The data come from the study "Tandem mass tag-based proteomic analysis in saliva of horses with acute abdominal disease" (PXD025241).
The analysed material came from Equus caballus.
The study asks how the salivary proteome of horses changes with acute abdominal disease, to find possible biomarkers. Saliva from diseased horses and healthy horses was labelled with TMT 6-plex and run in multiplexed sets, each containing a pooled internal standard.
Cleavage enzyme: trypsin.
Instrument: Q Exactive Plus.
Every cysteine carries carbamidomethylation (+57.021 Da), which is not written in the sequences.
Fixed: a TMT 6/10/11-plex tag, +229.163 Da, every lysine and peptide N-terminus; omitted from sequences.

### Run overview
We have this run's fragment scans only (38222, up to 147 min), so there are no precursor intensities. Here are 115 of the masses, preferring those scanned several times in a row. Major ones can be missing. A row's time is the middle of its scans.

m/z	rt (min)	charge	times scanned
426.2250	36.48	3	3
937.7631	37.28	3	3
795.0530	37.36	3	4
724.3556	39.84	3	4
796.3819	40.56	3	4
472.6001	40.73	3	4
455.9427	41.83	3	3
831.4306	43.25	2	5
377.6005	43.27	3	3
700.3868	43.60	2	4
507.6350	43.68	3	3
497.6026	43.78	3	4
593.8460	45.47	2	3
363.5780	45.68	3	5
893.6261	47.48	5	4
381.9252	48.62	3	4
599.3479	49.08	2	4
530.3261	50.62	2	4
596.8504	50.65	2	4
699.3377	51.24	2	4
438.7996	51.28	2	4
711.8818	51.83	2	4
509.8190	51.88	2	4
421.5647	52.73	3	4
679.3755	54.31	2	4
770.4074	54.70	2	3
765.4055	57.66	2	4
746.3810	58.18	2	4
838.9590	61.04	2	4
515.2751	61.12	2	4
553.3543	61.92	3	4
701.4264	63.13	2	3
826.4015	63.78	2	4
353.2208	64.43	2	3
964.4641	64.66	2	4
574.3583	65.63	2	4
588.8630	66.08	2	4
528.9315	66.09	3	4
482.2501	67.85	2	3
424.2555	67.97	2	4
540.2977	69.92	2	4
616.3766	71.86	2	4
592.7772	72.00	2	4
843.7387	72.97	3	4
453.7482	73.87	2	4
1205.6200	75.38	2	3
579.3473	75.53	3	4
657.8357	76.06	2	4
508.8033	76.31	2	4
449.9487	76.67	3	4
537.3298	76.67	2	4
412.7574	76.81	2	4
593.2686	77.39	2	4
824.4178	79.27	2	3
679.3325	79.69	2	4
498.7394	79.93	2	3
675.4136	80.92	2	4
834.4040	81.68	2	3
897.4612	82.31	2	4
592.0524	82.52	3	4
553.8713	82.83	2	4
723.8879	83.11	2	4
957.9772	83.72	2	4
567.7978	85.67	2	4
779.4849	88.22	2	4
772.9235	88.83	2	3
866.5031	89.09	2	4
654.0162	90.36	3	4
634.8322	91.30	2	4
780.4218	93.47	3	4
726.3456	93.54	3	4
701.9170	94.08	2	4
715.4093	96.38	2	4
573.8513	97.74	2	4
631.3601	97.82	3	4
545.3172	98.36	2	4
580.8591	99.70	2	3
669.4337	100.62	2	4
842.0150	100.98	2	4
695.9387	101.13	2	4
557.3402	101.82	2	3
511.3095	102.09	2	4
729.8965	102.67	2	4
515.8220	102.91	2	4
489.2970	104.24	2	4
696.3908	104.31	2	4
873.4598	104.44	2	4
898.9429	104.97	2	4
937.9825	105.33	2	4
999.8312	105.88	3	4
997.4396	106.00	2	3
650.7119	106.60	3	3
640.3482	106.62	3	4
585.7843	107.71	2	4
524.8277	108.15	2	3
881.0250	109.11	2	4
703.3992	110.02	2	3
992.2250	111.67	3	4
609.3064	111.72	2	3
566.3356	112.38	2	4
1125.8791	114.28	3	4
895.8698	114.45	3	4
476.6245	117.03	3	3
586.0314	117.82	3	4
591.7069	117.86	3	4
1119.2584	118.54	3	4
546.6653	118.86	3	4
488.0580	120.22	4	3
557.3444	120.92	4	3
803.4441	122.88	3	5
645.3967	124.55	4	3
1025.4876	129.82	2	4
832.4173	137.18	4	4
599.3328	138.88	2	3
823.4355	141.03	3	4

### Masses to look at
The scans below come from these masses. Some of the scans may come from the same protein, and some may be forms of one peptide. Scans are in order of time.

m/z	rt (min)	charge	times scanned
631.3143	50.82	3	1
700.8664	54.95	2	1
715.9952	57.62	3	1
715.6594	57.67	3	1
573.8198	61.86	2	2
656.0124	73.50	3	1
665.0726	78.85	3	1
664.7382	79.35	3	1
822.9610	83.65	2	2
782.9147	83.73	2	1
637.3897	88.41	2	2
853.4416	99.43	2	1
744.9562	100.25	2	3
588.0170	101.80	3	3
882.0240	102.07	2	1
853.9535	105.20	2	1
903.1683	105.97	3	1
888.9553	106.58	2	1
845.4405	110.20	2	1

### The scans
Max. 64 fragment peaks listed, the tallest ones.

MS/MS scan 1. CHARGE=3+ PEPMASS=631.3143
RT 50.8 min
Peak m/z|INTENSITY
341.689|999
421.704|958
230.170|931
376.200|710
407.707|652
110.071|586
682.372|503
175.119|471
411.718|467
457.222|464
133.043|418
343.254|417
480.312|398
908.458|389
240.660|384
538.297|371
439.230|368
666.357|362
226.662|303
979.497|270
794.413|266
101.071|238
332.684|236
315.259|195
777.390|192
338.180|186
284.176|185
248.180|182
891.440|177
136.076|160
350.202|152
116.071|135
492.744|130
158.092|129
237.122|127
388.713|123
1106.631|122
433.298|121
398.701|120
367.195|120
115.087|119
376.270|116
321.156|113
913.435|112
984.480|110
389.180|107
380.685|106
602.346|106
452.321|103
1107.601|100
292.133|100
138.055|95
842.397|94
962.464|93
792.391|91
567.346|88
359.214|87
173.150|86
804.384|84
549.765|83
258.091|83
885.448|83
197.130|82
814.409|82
Identified fragments:
341.689	b(4)(2+)
421.704	b(5)(2+)
230.170	intact tag
110.071	imm(H)
682.372	b(4)
175.119	y(1)
457.222	b(6)(2+)
133.043	imm(C(cam))
343.254	b(1)
480.312	b(2)
908.458	y(7)
240.660	b(2)(2+)
538.297	y(4)
439.230	y(3)
666.357	y(5)
979.497	y(8)
794.413	y(6)
101.071	imm(Q)
332.684	b(4)-H2O(2+)
315.259	a(1)
777.390	y(6)-NH3
338.180	y(2)
284.176	b(3)(2+)
136.076	imm(Y)
492.744	b(7)(2+)
158.092	y(1)-NH3
321.156	y(2)-NH3
913.435	b(6)
984.480	b(7)
452.321	a(2)
842.397	b(5)
962.464	y(8)-NH3
567.346	b(3)
549.765	b(8)(2+)
885.448	a(6)
814.409	a(5)
Sequence: IHSDCAANQQVTYR (confidence 99%)
Protein: Desmoglein-1 (DSG1, A0A9L0QYD5)

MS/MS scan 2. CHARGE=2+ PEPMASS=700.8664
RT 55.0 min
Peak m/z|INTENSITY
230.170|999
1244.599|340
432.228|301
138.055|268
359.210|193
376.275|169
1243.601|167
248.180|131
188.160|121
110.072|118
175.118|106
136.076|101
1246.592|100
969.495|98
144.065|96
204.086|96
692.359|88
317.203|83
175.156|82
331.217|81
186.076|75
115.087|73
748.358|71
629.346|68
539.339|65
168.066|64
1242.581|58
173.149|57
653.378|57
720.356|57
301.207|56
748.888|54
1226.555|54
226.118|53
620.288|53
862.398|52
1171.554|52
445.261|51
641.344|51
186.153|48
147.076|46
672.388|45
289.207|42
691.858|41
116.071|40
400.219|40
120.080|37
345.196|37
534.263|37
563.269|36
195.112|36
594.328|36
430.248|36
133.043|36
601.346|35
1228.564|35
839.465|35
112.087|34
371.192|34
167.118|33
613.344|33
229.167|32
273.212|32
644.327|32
Identified fragments:
230.170	intact tag
432.228	b(2)
376.275	y(1)
136.076	imm(Y)
969.495	y(6)
692.359	precursor-NH3(2+)
317.203	b(1)
748.358	b(5)
539.339	y(2)
653.378	y(3)
720.356	a(5)
620.288	b(4)
862.398	b(6)
289.207	a(1)
691.858	precursor-H2O(2+)
534.263	y(7)-NH3(2+)
563.269	b(3)
Sequence: SDMGQNYK (confidence 99%)
Protein: Desmoglein-1 (DSG1, A0A9L0QYD5)

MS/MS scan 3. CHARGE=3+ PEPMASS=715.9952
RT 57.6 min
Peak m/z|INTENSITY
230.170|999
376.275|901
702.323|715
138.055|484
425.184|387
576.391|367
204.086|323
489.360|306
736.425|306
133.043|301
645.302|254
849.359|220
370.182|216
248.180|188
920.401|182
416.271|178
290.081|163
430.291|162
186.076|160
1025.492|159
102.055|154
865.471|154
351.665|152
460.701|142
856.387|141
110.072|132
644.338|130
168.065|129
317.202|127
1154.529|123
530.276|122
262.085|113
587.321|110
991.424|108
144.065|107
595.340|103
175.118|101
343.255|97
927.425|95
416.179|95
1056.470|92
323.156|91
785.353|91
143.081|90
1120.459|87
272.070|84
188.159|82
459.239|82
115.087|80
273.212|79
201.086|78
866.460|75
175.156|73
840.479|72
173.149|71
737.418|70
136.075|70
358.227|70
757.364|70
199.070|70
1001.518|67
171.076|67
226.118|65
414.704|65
Identified fragments:
230.170	intact tag
376.275	y(1)
702.323	b(6)
576.391	y(3)
489.360	y(2)
736.425	y(4)
133.043	imm(C(cam))
645.302	b(5)
849.359	b(7)
920.401	b(8)
1025.492	y(6)
102.055	imm(E)
865.471	y(5)
317.202	a(1)
1154.529	y(7)
530.276	b(4)
991.424	b(9)
459.239	b(3)
Sequence: DGGADGM(ox)AAECECSIK as its M+1 isotope (confidence 99%)
Protein: Desmoglein-1 (DSG1, A0A9L0QYD5)

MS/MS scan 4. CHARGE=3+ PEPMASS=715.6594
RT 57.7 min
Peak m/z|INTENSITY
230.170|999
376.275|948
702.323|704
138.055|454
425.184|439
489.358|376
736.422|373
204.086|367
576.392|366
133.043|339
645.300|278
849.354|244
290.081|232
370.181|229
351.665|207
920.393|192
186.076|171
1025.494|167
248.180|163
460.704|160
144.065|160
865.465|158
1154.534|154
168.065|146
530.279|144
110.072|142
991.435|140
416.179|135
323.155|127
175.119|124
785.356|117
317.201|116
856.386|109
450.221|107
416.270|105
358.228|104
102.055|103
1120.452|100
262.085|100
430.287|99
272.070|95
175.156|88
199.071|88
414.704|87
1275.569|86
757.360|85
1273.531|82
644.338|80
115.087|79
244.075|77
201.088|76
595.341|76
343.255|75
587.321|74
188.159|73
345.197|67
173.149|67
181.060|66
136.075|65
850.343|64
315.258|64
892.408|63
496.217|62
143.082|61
Identified fragments:
230.170	intact tag
376.275	y(1)
702.323	b(6)
489.358	y(2)
736.422	y(4)
576.392	y(3)
133.043	imm(C(cam))
645.300	b(5)
849.354	b(7)
920.393	b(8)
1025.494	y(6)
865.465	y(5)
1154.534	y(7)
530.279	b(4)
991.435	b(9)
785.356	b(7)-CH4SO
317.201	a(1)
102.055	imm(E)
345.197	b(1)
Sequence: DGGADGM(ox)AAECECSIK (confidence 99%)
Protein: Desmoglein-1 (DSG1, A0A9L0QYD5)

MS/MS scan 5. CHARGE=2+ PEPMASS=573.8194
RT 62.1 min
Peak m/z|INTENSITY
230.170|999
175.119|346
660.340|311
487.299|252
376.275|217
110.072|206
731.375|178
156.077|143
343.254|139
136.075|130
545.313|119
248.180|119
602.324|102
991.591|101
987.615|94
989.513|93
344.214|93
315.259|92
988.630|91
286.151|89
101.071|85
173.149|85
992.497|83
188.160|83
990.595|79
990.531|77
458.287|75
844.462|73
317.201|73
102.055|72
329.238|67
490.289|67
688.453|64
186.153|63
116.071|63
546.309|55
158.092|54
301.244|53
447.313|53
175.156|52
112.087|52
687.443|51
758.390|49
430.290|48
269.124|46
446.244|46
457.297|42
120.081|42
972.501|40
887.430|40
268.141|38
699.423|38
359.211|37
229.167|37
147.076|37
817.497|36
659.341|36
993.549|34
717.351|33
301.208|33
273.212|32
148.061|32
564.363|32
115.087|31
Identified fragments:
230.170	intact tag
175.119	y(1)
660.340	b(4)
487.299	y(4)
731.375	b(5)
545.313	b(3)
602.324	y(5)
286.151	y(2)-NH3
101.071	imm(Q)
844.462	b(6)
317.201	b(1)
158.092	y(1)-NH3
112.087	imm(R-NH3)
430.290	b(2)
717.351	y(6)
Sequence: SIDDALQR (confidence 99%)
Protein: Desmoglein-1 (DSG1, A0A9L0QYD5)

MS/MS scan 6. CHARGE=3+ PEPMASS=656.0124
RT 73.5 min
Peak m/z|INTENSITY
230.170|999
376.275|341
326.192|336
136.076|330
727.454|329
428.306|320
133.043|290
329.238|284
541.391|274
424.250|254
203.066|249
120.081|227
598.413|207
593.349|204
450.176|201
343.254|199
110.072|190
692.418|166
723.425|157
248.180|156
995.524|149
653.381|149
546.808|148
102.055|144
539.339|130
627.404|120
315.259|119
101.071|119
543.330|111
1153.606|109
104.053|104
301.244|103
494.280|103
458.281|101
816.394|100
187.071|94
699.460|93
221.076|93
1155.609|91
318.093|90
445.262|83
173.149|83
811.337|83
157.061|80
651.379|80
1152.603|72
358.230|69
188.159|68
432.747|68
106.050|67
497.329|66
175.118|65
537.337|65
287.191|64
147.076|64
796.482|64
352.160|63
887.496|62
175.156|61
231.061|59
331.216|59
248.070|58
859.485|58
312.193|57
Identified fragments:
230.170	intact tag
376.275	y(1)
136.076	imm(Y)
593.349	b(3)
692.418	b(4)
995.524	b(7)
653.381	y(3)
539.339	y(2)
101.071	imm(Q)
104.053	imm(M)
494.280	b(2)
331.216	b(1)
Sequence: TYVVTSDMGQNYK as its M+2 isotope (confidence 98%)
Protein: Desmoglein-1 (DSG1, A0A9L0QYD5)

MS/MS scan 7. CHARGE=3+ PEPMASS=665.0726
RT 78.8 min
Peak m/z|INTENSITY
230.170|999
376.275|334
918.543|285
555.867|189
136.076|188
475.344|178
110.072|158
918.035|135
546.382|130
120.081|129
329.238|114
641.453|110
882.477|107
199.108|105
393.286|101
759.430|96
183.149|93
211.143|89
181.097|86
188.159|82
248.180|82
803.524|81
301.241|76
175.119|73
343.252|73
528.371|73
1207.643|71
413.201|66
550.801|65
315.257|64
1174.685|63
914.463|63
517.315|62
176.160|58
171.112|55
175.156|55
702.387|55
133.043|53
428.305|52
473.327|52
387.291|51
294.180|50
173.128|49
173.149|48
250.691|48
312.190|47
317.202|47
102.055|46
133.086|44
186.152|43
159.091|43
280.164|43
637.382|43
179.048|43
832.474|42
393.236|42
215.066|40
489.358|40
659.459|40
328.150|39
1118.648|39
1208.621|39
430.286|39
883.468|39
Identified fragments:
230.170	intact tag
376.275	y(1)
555.867	b(6)(2+)
136.076	imm(Y)
475.344	y(2)
329.238	b(1)
882.477	y(5)
393.286	b(3)(2+)
759.430	b(9)(2+)
301.241	a(1)
1207.643	y(8)
702.387	y(4)-NH3
428.305	b(2)
102.055	imm(E)
Sequence: VVKPLDYEDVK as its M+1 isotope (confidence 99%)
Protein: Desmoglein-1 (DSG1, A0A9L0QYD5)

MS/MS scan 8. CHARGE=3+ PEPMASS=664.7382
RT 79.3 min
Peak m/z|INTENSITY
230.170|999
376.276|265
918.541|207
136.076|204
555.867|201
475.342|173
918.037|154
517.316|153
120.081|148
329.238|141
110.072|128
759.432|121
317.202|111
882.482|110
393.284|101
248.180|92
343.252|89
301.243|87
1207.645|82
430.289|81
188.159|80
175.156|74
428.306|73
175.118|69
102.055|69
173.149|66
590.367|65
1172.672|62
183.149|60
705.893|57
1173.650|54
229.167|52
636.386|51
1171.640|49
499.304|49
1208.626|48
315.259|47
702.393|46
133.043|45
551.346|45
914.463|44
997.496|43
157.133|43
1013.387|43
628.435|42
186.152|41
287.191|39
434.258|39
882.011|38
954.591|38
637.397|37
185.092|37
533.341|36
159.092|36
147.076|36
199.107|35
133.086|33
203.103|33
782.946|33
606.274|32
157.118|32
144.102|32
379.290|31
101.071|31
Identified fragments:
230.170	intact tag
376.276	y(1)
136.076	imm(Y)
555.867	b(6)(2+)
475.342	y(2)
329.238	b(1)
759.432	b(9)(2+)
882.482	y(5)
393.284	b(3)(2+)
301.243	a(1)
1207.645	y(8)
428.306	b(2)
102.055	imm(E)
590.367	y(3)
997.496	y(6)
637.397	b(7)(2+)
782.946	y(9)(2+)
Sequence: VVKPLDYEDVK (confidence 99%)
Protein: Desmoglein-1 (DSG1, A0A9L0QYD5)

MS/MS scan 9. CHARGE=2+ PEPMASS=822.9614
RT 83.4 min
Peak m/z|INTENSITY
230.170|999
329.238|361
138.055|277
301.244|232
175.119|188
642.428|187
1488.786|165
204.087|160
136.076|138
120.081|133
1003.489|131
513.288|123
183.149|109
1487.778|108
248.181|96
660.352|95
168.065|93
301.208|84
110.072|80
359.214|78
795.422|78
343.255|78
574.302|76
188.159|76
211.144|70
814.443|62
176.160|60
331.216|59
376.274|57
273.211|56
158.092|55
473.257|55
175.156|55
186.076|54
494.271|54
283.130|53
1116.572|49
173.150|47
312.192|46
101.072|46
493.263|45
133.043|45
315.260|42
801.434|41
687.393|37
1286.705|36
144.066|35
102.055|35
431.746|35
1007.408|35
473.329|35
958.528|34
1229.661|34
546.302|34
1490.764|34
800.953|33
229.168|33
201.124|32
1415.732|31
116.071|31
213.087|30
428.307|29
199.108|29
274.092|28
Identified fragments:
230.170	intact tag
175.119	y(1)
642.428	y(5)
1003.489	b(7)
359.214	b(1)
574.302	b(3)
814.443	precursor-NH3(2+)
331.216	a(1)
158.092	y(1)-NH3
473.257	b(2)
1116.572	b(8)
101.072	imm(Q)
801.434	b(5)
687.393	b(4)
1286.705	y(11)
102.055	imm(E)
958.528	y(8)
1229.661	b(9)
546.302	a(3)
Sequence: ENTLNSDLLQIR (confidence 99%)
Protein: Desmoglein-1 (DSG1, A0A9L0QYD5)

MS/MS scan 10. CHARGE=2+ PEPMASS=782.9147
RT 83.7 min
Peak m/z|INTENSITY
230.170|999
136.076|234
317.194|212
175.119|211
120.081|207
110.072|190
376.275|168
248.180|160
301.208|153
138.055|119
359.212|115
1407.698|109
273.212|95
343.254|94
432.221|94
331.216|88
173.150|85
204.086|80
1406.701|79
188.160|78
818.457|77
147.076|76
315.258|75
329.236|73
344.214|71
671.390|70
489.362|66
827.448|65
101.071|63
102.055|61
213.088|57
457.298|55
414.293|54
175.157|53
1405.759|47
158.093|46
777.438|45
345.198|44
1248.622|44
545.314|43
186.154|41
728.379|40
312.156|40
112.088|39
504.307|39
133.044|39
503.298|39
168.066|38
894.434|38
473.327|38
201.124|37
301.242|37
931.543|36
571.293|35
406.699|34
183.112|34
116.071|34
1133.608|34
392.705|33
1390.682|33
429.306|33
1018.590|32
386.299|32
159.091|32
Identified fragments:
230.170	intact tag
317.194	y(3)
175.119	y(1)
120.081	imm(F)
301.208	b(1)
273.212	a(1)
432.221	y(4)
818.457	b(5)
671.390	b(4)
101.071	imm(Q)
102.055	imm(E)
414.293	b(2)
158.093	y(1)-NH3
1248.622	b(9)
112.088	imm(R-NH3)
894.434	y(8)
931.543	b(6)
1133.608	b(8)
1018.590	b(7)
386.299	a(2)
Sequence: ALQEFISDDAAR (confidence 99%)
Protein: Secretoglobin family 2A member 2 (LOC100629936, F6WF42)

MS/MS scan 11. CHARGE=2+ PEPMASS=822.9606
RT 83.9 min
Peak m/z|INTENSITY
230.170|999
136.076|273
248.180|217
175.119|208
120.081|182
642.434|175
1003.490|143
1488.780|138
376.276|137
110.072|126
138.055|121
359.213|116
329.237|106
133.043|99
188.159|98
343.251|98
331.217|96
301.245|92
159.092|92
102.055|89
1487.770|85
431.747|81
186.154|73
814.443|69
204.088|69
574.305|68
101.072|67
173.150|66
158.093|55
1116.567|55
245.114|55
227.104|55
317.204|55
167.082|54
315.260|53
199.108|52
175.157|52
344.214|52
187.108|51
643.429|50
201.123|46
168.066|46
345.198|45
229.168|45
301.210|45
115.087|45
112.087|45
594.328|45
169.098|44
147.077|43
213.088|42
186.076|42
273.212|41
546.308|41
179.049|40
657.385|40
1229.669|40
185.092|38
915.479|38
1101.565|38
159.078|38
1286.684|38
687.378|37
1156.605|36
Same precursor as scan 9. Recurring here: scan 9's b(3), b(4), b(7), b(8), b(9), y(1), y(5) and y(11).
Identified fragments:
230.170	intact tag
175.119	y(1)
642.434	y(5)
1003.490	b(7)
359.213	b(1)
331.217	a(1)
102.055	imm(E)
814.443	precursor-NH3(2+)
574.305	b(3)
101.072	imm(Q)
158.093	y(1)-NH3
1116.567	b(8)
112.087	imm(R-NH3)
546.308	a(3)
1229.669	b(9)
1286.684	y(11)
687.378	b(4)
Sequence: ENTLNSDLLQIR (confidence 99%)
Protein: Desmoglein-1 (DSG1, A0A9L0QYD5)

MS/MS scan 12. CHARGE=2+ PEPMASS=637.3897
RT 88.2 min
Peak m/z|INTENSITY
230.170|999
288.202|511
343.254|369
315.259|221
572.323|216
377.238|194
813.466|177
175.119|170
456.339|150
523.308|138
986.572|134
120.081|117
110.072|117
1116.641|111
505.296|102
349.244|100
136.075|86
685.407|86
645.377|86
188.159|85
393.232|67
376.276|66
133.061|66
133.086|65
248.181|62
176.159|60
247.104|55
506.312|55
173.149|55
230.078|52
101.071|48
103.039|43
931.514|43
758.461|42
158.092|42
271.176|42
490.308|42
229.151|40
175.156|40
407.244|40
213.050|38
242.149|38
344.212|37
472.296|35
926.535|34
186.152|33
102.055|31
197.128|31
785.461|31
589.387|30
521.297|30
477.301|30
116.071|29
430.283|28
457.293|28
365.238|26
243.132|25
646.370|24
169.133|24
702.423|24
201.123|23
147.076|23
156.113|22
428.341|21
Identified fragments:
230.170	intact tag
288.202	y(2)
343.254	b(1)
315.259	a(1)
175.119	y(1)
986.572	b(7)
645.377	b(4)
931.514	y(8)
758.461	b(5)
158.092	y(1)-NH3
271.176	y(2)-NH3
430.283	b(2)
Sequence: ISTNILDLR (confidence 99%)
Protein: Calcium-activated chloride channel regulator 1 (CLCA1, Q2TU62)

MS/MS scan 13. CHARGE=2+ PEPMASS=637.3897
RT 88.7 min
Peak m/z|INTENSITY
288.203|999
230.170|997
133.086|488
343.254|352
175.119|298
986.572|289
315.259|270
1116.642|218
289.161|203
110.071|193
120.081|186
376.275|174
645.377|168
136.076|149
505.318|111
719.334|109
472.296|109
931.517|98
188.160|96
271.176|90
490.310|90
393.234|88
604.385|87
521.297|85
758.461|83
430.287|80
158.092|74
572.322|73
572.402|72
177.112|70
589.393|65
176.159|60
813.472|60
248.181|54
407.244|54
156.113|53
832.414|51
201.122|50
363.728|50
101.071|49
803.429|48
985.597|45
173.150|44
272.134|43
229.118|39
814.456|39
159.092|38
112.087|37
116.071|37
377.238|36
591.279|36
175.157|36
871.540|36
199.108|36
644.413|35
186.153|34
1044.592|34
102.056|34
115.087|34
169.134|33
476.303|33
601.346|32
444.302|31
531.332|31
The same precursor as scan 12. The peaks in common include scan 12's b(1), b(2), b(4), b(5), b(7), y(1), y(2) and y(8).
Identified fragments:
288.203	y(2)
230.170	intact tag
343.254	b(1)
175.119	y(1)
986.572	b(7)
315.259	a(1)
645.377	b(4)
931.517	y(8)
271.176	y(2)-NH3
758.461	b(5)
430.287	b(2)
158.092	y(1)-NH3
112.087	imm(R-NH3)
871.540	b(6)
531.332	b(3)
Sequence: ISTNILDLR (confidence 99%)
Protein: Calcium-activated chloride channel regulator 1 (CLCA1, Q2TU62)

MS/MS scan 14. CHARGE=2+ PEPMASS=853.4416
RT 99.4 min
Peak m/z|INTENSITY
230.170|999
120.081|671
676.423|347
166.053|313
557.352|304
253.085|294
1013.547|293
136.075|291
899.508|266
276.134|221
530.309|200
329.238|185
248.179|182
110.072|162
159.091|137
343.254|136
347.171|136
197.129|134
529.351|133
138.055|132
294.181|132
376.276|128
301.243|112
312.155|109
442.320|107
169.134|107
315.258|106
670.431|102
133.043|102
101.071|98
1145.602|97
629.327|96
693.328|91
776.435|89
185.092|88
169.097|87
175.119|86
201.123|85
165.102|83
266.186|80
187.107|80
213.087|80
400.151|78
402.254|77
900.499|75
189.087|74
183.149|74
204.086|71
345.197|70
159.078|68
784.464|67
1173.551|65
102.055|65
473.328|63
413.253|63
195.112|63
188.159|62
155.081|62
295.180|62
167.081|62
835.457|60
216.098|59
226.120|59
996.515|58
Identified fragments:
230.170	intact tag
120.081	imm(F)
166.053	y(1)
557.352	b(3)
253.085	y(2)
1013.547	b(7)
899.508	b(6)
329.238	b(1)
529.351	a(3)
294.181	PPV internal
301.243	a(1)
442.320	b(2)
670.431	b(4)
629.327	y(6)-CH4SO
693.328	y(6)
400.151	y(3)
189.087	y(2)-CH4SO
784.464	b(5)
102.055	y(1)-CH4SO
996.515	b(7)-NH3
Sequence: VLDINDNPPVFSM(ox) (confidence 99%)
Protein: Desmoglein-1 (DSG1, A0A9L0QYD5)

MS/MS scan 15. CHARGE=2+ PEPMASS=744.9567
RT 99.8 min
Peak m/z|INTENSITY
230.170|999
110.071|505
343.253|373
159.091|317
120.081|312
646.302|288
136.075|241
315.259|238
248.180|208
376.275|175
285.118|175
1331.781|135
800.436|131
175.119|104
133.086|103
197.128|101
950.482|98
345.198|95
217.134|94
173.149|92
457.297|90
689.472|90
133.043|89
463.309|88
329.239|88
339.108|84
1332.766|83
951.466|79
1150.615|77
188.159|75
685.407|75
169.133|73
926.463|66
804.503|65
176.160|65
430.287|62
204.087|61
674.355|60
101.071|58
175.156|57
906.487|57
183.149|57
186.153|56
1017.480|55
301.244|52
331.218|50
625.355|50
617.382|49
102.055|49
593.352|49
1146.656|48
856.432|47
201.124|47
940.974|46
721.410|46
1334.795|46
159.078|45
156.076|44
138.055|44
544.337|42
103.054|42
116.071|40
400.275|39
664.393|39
Identified fragments:
230.170	intact tag
343.253	b(1)
315.259	a(1)
376.275	y(1)
800.436	b(5)
457.297	b(2)
689.472	y(4)
463.309	y(2)
685.407	b(4)
804.503	y(5)
1146.656	y(8)
Sequence: INIDDLLSK (confidence 98%)
Protein: Calcium-activated chloride channel regulator 1 (CLCA1, Q2TU62)

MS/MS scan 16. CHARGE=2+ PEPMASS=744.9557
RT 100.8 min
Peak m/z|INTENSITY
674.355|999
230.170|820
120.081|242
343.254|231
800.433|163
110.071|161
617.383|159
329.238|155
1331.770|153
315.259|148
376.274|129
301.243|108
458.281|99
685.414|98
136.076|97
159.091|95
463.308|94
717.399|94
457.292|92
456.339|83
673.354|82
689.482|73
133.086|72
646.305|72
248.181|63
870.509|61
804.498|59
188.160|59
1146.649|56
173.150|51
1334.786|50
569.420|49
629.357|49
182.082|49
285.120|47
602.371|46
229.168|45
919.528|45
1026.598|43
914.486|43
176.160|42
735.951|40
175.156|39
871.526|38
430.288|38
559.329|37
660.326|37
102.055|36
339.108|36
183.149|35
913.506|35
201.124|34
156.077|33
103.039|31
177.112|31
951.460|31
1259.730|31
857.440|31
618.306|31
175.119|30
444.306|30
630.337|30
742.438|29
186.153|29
Same precursor as scan 15. Recurring here: that scan's b(2), b(4), b(5), y(1), y(2), y(4), y(5) and y(8).
Identified fragments:
230.170	intact tag
343.254	b(1)
800.433	b(5)
315.259	a(1)
376.274	y(1)
685.414	b(4)
463.308	y(2)
457.292	b(2)
689.482	y(4)
804.498	y(5)
1146.649	y(8)
919.528	y(6)
1026.598	b(7)
735.951	precursor-H2O(2+)
913.506	b(6)
Sequence: INIDDLLSK (confidence 99%)
Protein: Calcium-activated chloride channel regulator 1 (CLCA1, Q2TU62)

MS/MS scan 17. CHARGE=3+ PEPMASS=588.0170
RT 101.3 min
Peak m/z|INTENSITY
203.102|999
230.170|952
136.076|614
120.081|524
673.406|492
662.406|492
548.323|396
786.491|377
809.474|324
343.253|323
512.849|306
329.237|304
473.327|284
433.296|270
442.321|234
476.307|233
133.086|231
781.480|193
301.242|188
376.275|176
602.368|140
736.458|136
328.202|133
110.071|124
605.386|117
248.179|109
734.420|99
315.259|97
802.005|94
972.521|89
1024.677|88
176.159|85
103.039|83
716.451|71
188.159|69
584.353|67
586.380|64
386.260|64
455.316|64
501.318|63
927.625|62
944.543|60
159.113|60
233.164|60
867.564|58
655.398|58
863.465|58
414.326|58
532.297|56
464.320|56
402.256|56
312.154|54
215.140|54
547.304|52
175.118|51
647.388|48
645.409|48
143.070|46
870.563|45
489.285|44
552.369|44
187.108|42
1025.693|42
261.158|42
Identified fragments:
230.170	intact tag
673.406	b(5)
548.323	y(3)
786.491	b(6)
473.327	a(3)
433.296	y(2)
376.275	y(1)
602.368	b(4)
734.420	y(5)
584.353	b(4)-H2O
501.318	b(3)
655.398	b(5)-H2O
863.465	y(6)
402.256	b(2)
647.388	y(4)
645.409	a(5)
Sequence: ATVTALIESVDGK (confidence 99%)
Protein: Calcium-activated chloride channel regulator 1 (CLCA1, Q2TU62)

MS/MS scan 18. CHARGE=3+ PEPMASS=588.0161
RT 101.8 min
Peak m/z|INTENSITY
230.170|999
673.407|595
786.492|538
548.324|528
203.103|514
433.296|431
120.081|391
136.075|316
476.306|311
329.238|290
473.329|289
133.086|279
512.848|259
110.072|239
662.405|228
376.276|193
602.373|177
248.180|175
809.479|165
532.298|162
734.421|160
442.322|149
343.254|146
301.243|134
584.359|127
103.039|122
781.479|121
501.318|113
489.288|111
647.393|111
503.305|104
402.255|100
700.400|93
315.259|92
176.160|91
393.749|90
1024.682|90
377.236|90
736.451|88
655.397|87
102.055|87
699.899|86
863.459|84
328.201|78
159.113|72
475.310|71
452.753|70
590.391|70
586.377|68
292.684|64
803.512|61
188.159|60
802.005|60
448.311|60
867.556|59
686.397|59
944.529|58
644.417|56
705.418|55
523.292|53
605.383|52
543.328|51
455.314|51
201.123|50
Same precursor as scan 17. Shared peaks include that scan's b(5), b(6), y(1), y(2), y(3), y(4), y(5) and y(6).
Identified fragments:
230.170	intact tag
673.407	b(5)
786.492	b(6)
548.324	y(3)
433.296	y(2)
473.329	a(3)
376.276	y(1)
602.373	b(4)
734.421	y(5)
584.359	b(4)-H2O
501.318	b(3)
647.393	y(4)
402.255	b(2)
655.397	b(5)-H2O
102.055	imm(E)
863.459	y(6)
Sequence: ATVTALIESVDGK (confidence 99%)
Protein: Calcium-activated chloride channel regulator 1 (CLCA1, Q2TU62)

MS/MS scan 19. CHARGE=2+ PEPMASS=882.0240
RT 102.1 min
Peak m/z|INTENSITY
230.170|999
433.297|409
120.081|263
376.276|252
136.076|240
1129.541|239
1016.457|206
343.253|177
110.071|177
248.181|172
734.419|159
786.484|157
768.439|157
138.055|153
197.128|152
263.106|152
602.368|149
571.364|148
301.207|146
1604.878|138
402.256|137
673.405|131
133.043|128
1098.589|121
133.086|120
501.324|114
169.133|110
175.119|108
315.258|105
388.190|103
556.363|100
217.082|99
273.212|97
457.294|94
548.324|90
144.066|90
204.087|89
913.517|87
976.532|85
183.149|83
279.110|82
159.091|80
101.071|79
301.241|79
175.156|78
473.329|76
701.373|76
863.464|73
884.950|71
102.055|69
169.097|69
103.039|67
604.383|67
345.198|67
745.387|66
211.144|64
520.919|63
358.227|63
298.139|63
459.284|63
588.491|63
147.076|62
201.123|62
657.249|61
Identified fragments:
230.170	intact tag
433.297	y(2)
376.276	y(1)
734.419	y(5)
786.484	b(6)
602.368	b(4)
301.207	b(1)
402.256	b(2)
673.405	b(5)
501.324	b(3)
273.212	a(1)
548.324	y(3)
976.532	y(7)
473.329	a(3)
863.464	y(6)
102.055	imm(E)
Sequence: ATVTALIESVDGK as its M+1 isotope (confidence 99%)
Protein: Calcium-activated chloride channel regulator 1 (CLCA1, Q2TU62)

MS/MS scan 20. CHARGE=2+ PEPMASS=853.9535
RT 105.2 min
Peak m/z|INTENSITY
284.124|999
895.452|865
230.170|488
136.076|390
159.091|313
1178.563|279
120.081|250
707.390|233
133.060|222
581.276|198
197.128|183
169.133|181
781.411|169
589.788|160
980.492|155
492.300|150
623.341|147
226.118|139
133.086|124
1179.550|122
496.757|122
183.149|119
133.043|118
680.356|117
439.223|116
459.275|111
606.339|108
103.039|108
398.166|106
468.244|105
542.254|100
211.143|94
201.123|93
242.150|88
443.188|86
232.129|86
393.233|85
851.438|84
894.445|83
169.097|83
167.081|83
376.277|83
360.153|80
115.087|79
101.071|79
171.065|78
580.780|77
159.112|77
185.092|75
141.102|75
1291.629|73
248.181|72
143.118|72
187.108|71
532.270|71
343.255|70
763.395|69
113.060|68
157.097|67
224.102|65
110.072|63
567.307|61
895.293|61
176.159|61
Identified fragments:
284.124	PAD internal
895.452	b(6)
230.170	intact tag
136.076	imm(Y)
1178.563	b(9)
133.060	y(1)
781.411	b(5)
492.300	b(2)
623.341	b(3)
680.356	b(4)
398.166	NPAD internal
232.129	y(2)
393.233	b(1)
763.395	b(5)-H2O
Sequence: YVMGTNPADLLAVN (confidence 99%)
Protein: Desmoglein-1 (DSG1, A0A9L0QYD5)

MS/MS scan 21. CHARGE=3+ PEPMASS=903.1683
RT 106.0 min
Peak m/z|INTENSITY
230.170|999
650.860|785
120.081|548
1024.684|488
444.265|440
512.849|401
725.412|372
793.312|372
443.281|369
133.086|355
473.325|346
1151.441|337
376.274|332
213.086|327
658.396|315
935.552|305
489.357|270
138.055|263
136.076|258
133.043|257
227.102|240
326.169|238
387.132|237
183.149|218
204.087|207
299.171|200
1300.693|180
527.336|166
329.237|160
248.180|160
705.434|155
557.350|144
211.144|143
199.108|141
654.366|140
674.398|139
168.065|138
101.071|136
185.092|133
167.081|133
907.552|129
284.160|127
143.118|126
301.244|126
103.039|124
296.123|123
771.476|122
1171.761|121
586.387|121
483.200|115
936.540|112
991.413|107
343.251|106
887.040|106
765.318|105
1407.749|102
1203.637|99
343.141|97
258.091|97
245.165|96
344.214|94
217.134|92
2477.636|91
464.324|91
Identified fragments:
230.170	intact tag
650.860	y(9)(2+)
120.081	imm(F)
725.412	b(5)
443.281	b(2)
376.274	y(1)
935.552	b(7)
489.357	y(2)
133.043	imm(C(cam))
326.169	IPD internal
1300.693	y(9)
705.434	y(4)
654.366	b(4)
101.071	imm(Q)
907.552	a(7)
586.387	y(3)-H2O
483.200	PPCQ internal
1203.637	y(8)
344.214	b(1)
Sequence: NVPNAPIPDLFPPCQITDLK (confidence 99%)
Protein: Calcium-activated chloride channel regulator 1 (CLCA1, Q2TU62)

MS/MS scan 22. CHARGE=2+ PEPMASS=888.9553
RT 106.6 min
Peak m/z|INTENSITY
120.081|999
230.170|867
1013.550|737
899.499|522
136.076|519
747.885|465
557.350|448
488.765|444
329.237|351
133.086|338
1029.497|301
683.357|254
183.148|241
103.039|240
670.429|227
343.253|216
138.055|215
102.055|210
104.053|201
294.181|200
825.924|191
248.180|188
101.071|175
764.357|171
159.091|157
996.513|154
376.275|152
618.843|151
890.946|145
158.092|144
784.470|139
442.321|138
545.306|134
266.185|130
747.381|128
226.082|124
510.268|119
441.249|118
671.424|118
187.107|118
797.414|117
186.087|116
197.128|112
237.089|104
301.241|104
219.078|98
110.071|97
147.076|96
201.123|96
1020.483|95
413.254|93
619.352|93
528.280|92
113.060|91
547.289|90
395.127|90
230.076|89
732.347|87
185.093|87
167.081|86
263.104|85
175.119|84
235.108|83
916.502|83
Compared with scan 14, the neutral mass is about 71.03 Da heavier. The peaks in common include that scan's b(1), b(2), b(3), b(4), b(5), b(6) and b(7). Moved by the same mass: that scan's y(6) to 764.357 (y(7) here).
Identified fragments:
120.081	imm(F)
230.170	intact tag
1013.550	b(7)
899.499	b(6)
557.350	b(3)
329.237	b(1)
670.429	b(4)
104.053	imm(M)
294.181	PPV internal
764.357	y(7)
996.513	b(7)-NH3
784.470	b(5)
442.321	b(2)
441.249	PPVF internal
237.089	y(2)
301.241	a(1)
219.078	y(2)-H2O
528.280	PPVFS internal
Sequence: VLDINDNPPVFSMS (confidence 99%)
Protein: Desmoglein-1 (DSG1, A0A9L0QYD5)

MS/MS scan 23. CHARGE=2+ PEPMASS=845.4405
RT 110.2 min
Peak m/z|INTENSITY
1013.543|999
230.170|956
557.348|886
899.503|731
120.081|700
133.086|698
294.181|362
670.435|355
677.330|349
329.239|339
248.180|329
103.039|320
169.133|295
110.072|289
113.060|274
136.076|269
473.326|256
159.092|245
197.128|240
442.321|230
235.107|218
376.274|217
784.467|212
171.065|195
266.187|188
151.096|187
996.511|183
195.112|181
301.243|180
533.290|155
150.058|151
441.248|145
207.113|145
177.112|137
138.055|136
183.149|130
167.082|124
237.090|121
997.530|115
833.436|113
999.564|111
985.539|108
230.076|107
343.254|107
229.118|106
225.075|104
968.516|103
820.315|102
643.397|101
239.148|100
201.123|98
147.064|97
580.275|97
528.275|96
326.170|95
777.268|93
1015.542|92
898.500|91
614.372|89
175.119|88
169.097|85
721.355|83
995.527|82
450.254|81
Relative to scan 14, the neutral mass is about 16.00 Da lighter. Recurring here: that scan's b(1), b(2), b(3), b(4), b(5), b(6) and b(7). Shifted by that mass: that scan's y(2) to 237.090, y(6) to 677.330.
Identified fragments:
1013.543	b(7)
230.170	intact tag
557.348	b(3)
899.503	b(6)
120.081	imm(F)
294.181	PPV internal
670.435	b(4)
677.330	y(6)
329.239	b(1)
442.321	b(2)
784.467	b(5)
996.511	b(7)-NH3
301.243	a(1)
150.058	y(1)
441.248	PPVF internal
237.090	y(2)
580.275	y(5)
995.527	b(7)-H2O
Sequence: VLDINDNPPVFSM (confidence 99%)
Protein: Desmoglein-1 (DSG1, A0A9L0QYD5)

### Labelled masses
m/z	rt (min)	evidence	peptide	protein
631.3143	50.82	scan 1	IHSDCAANQQVTYR	DSG1
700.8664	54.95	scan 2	SDMGQNYK	DSG1
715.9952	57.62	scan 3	DGGADGM(ox)AAECECSIK as its M+1 isotope	DSG1
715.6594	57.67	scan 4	DGGADGM(ox)AAECECSIK	DSG1
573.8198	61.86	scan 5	SIDDALQR	DSG1
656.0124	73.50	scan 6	TYVVTSDMGQNYK as its M+2 isotope	DSG1
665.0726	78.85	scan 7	VVKPLDYEDVK as its M+1 isotope	DSG1
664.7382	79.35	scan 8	VVKPLDYEDVK	DSG1
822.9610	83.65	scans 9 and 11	ENTLNSDLLQIR	DSG1
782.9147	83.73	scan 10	ALQEFISDDAAR	Secretoglobin family 2A member 2 (F6WF42)
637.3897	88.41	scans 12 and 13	ISTNILDLR	CLCA1
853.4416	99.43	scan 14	VLDINDNPPVFSM(ox)	DSG1
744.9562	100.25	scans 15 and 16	INIDDLLSK	CLCA1
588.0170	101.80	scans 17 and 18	ATVTALIESVDGK	CLCA1
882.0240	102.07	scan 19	ATVTALIESVDGK as its M+1 isotope	CLCA1
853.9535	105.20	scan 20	YVMGTNPADLLAVN	DSG1
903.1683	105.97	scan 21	NVPNAPIPDLFPPCQITDLK	CLCA1
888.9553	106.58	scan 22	VLDINDNPPVFSMS	DSG1
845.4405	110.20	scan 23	VLDINDNPPVFSM	DSG1

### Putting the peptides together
- Scans 1, 2, 3, 4, 5, 6, 7, 8, 9, 11, 14, 20, 22 and 23: 10 peptides of Desmoglein-1 (DSG1, A0A9L0QYD5). These scans cover residues 73-86, 147-160, 243-258, 280-291, 333-343, 391-403, 423-436 and 466-473 of its 1050 residues.
- Scans 12, 13, 15, 16, 17, 18, 19 and 21: 4 peptides of Calcium-activated chloride channel regulator 1 (CLCA1, Q2TU62). These scans cover residues 624-636, 716-724, 741-760 and 792-800 of its 913 residues.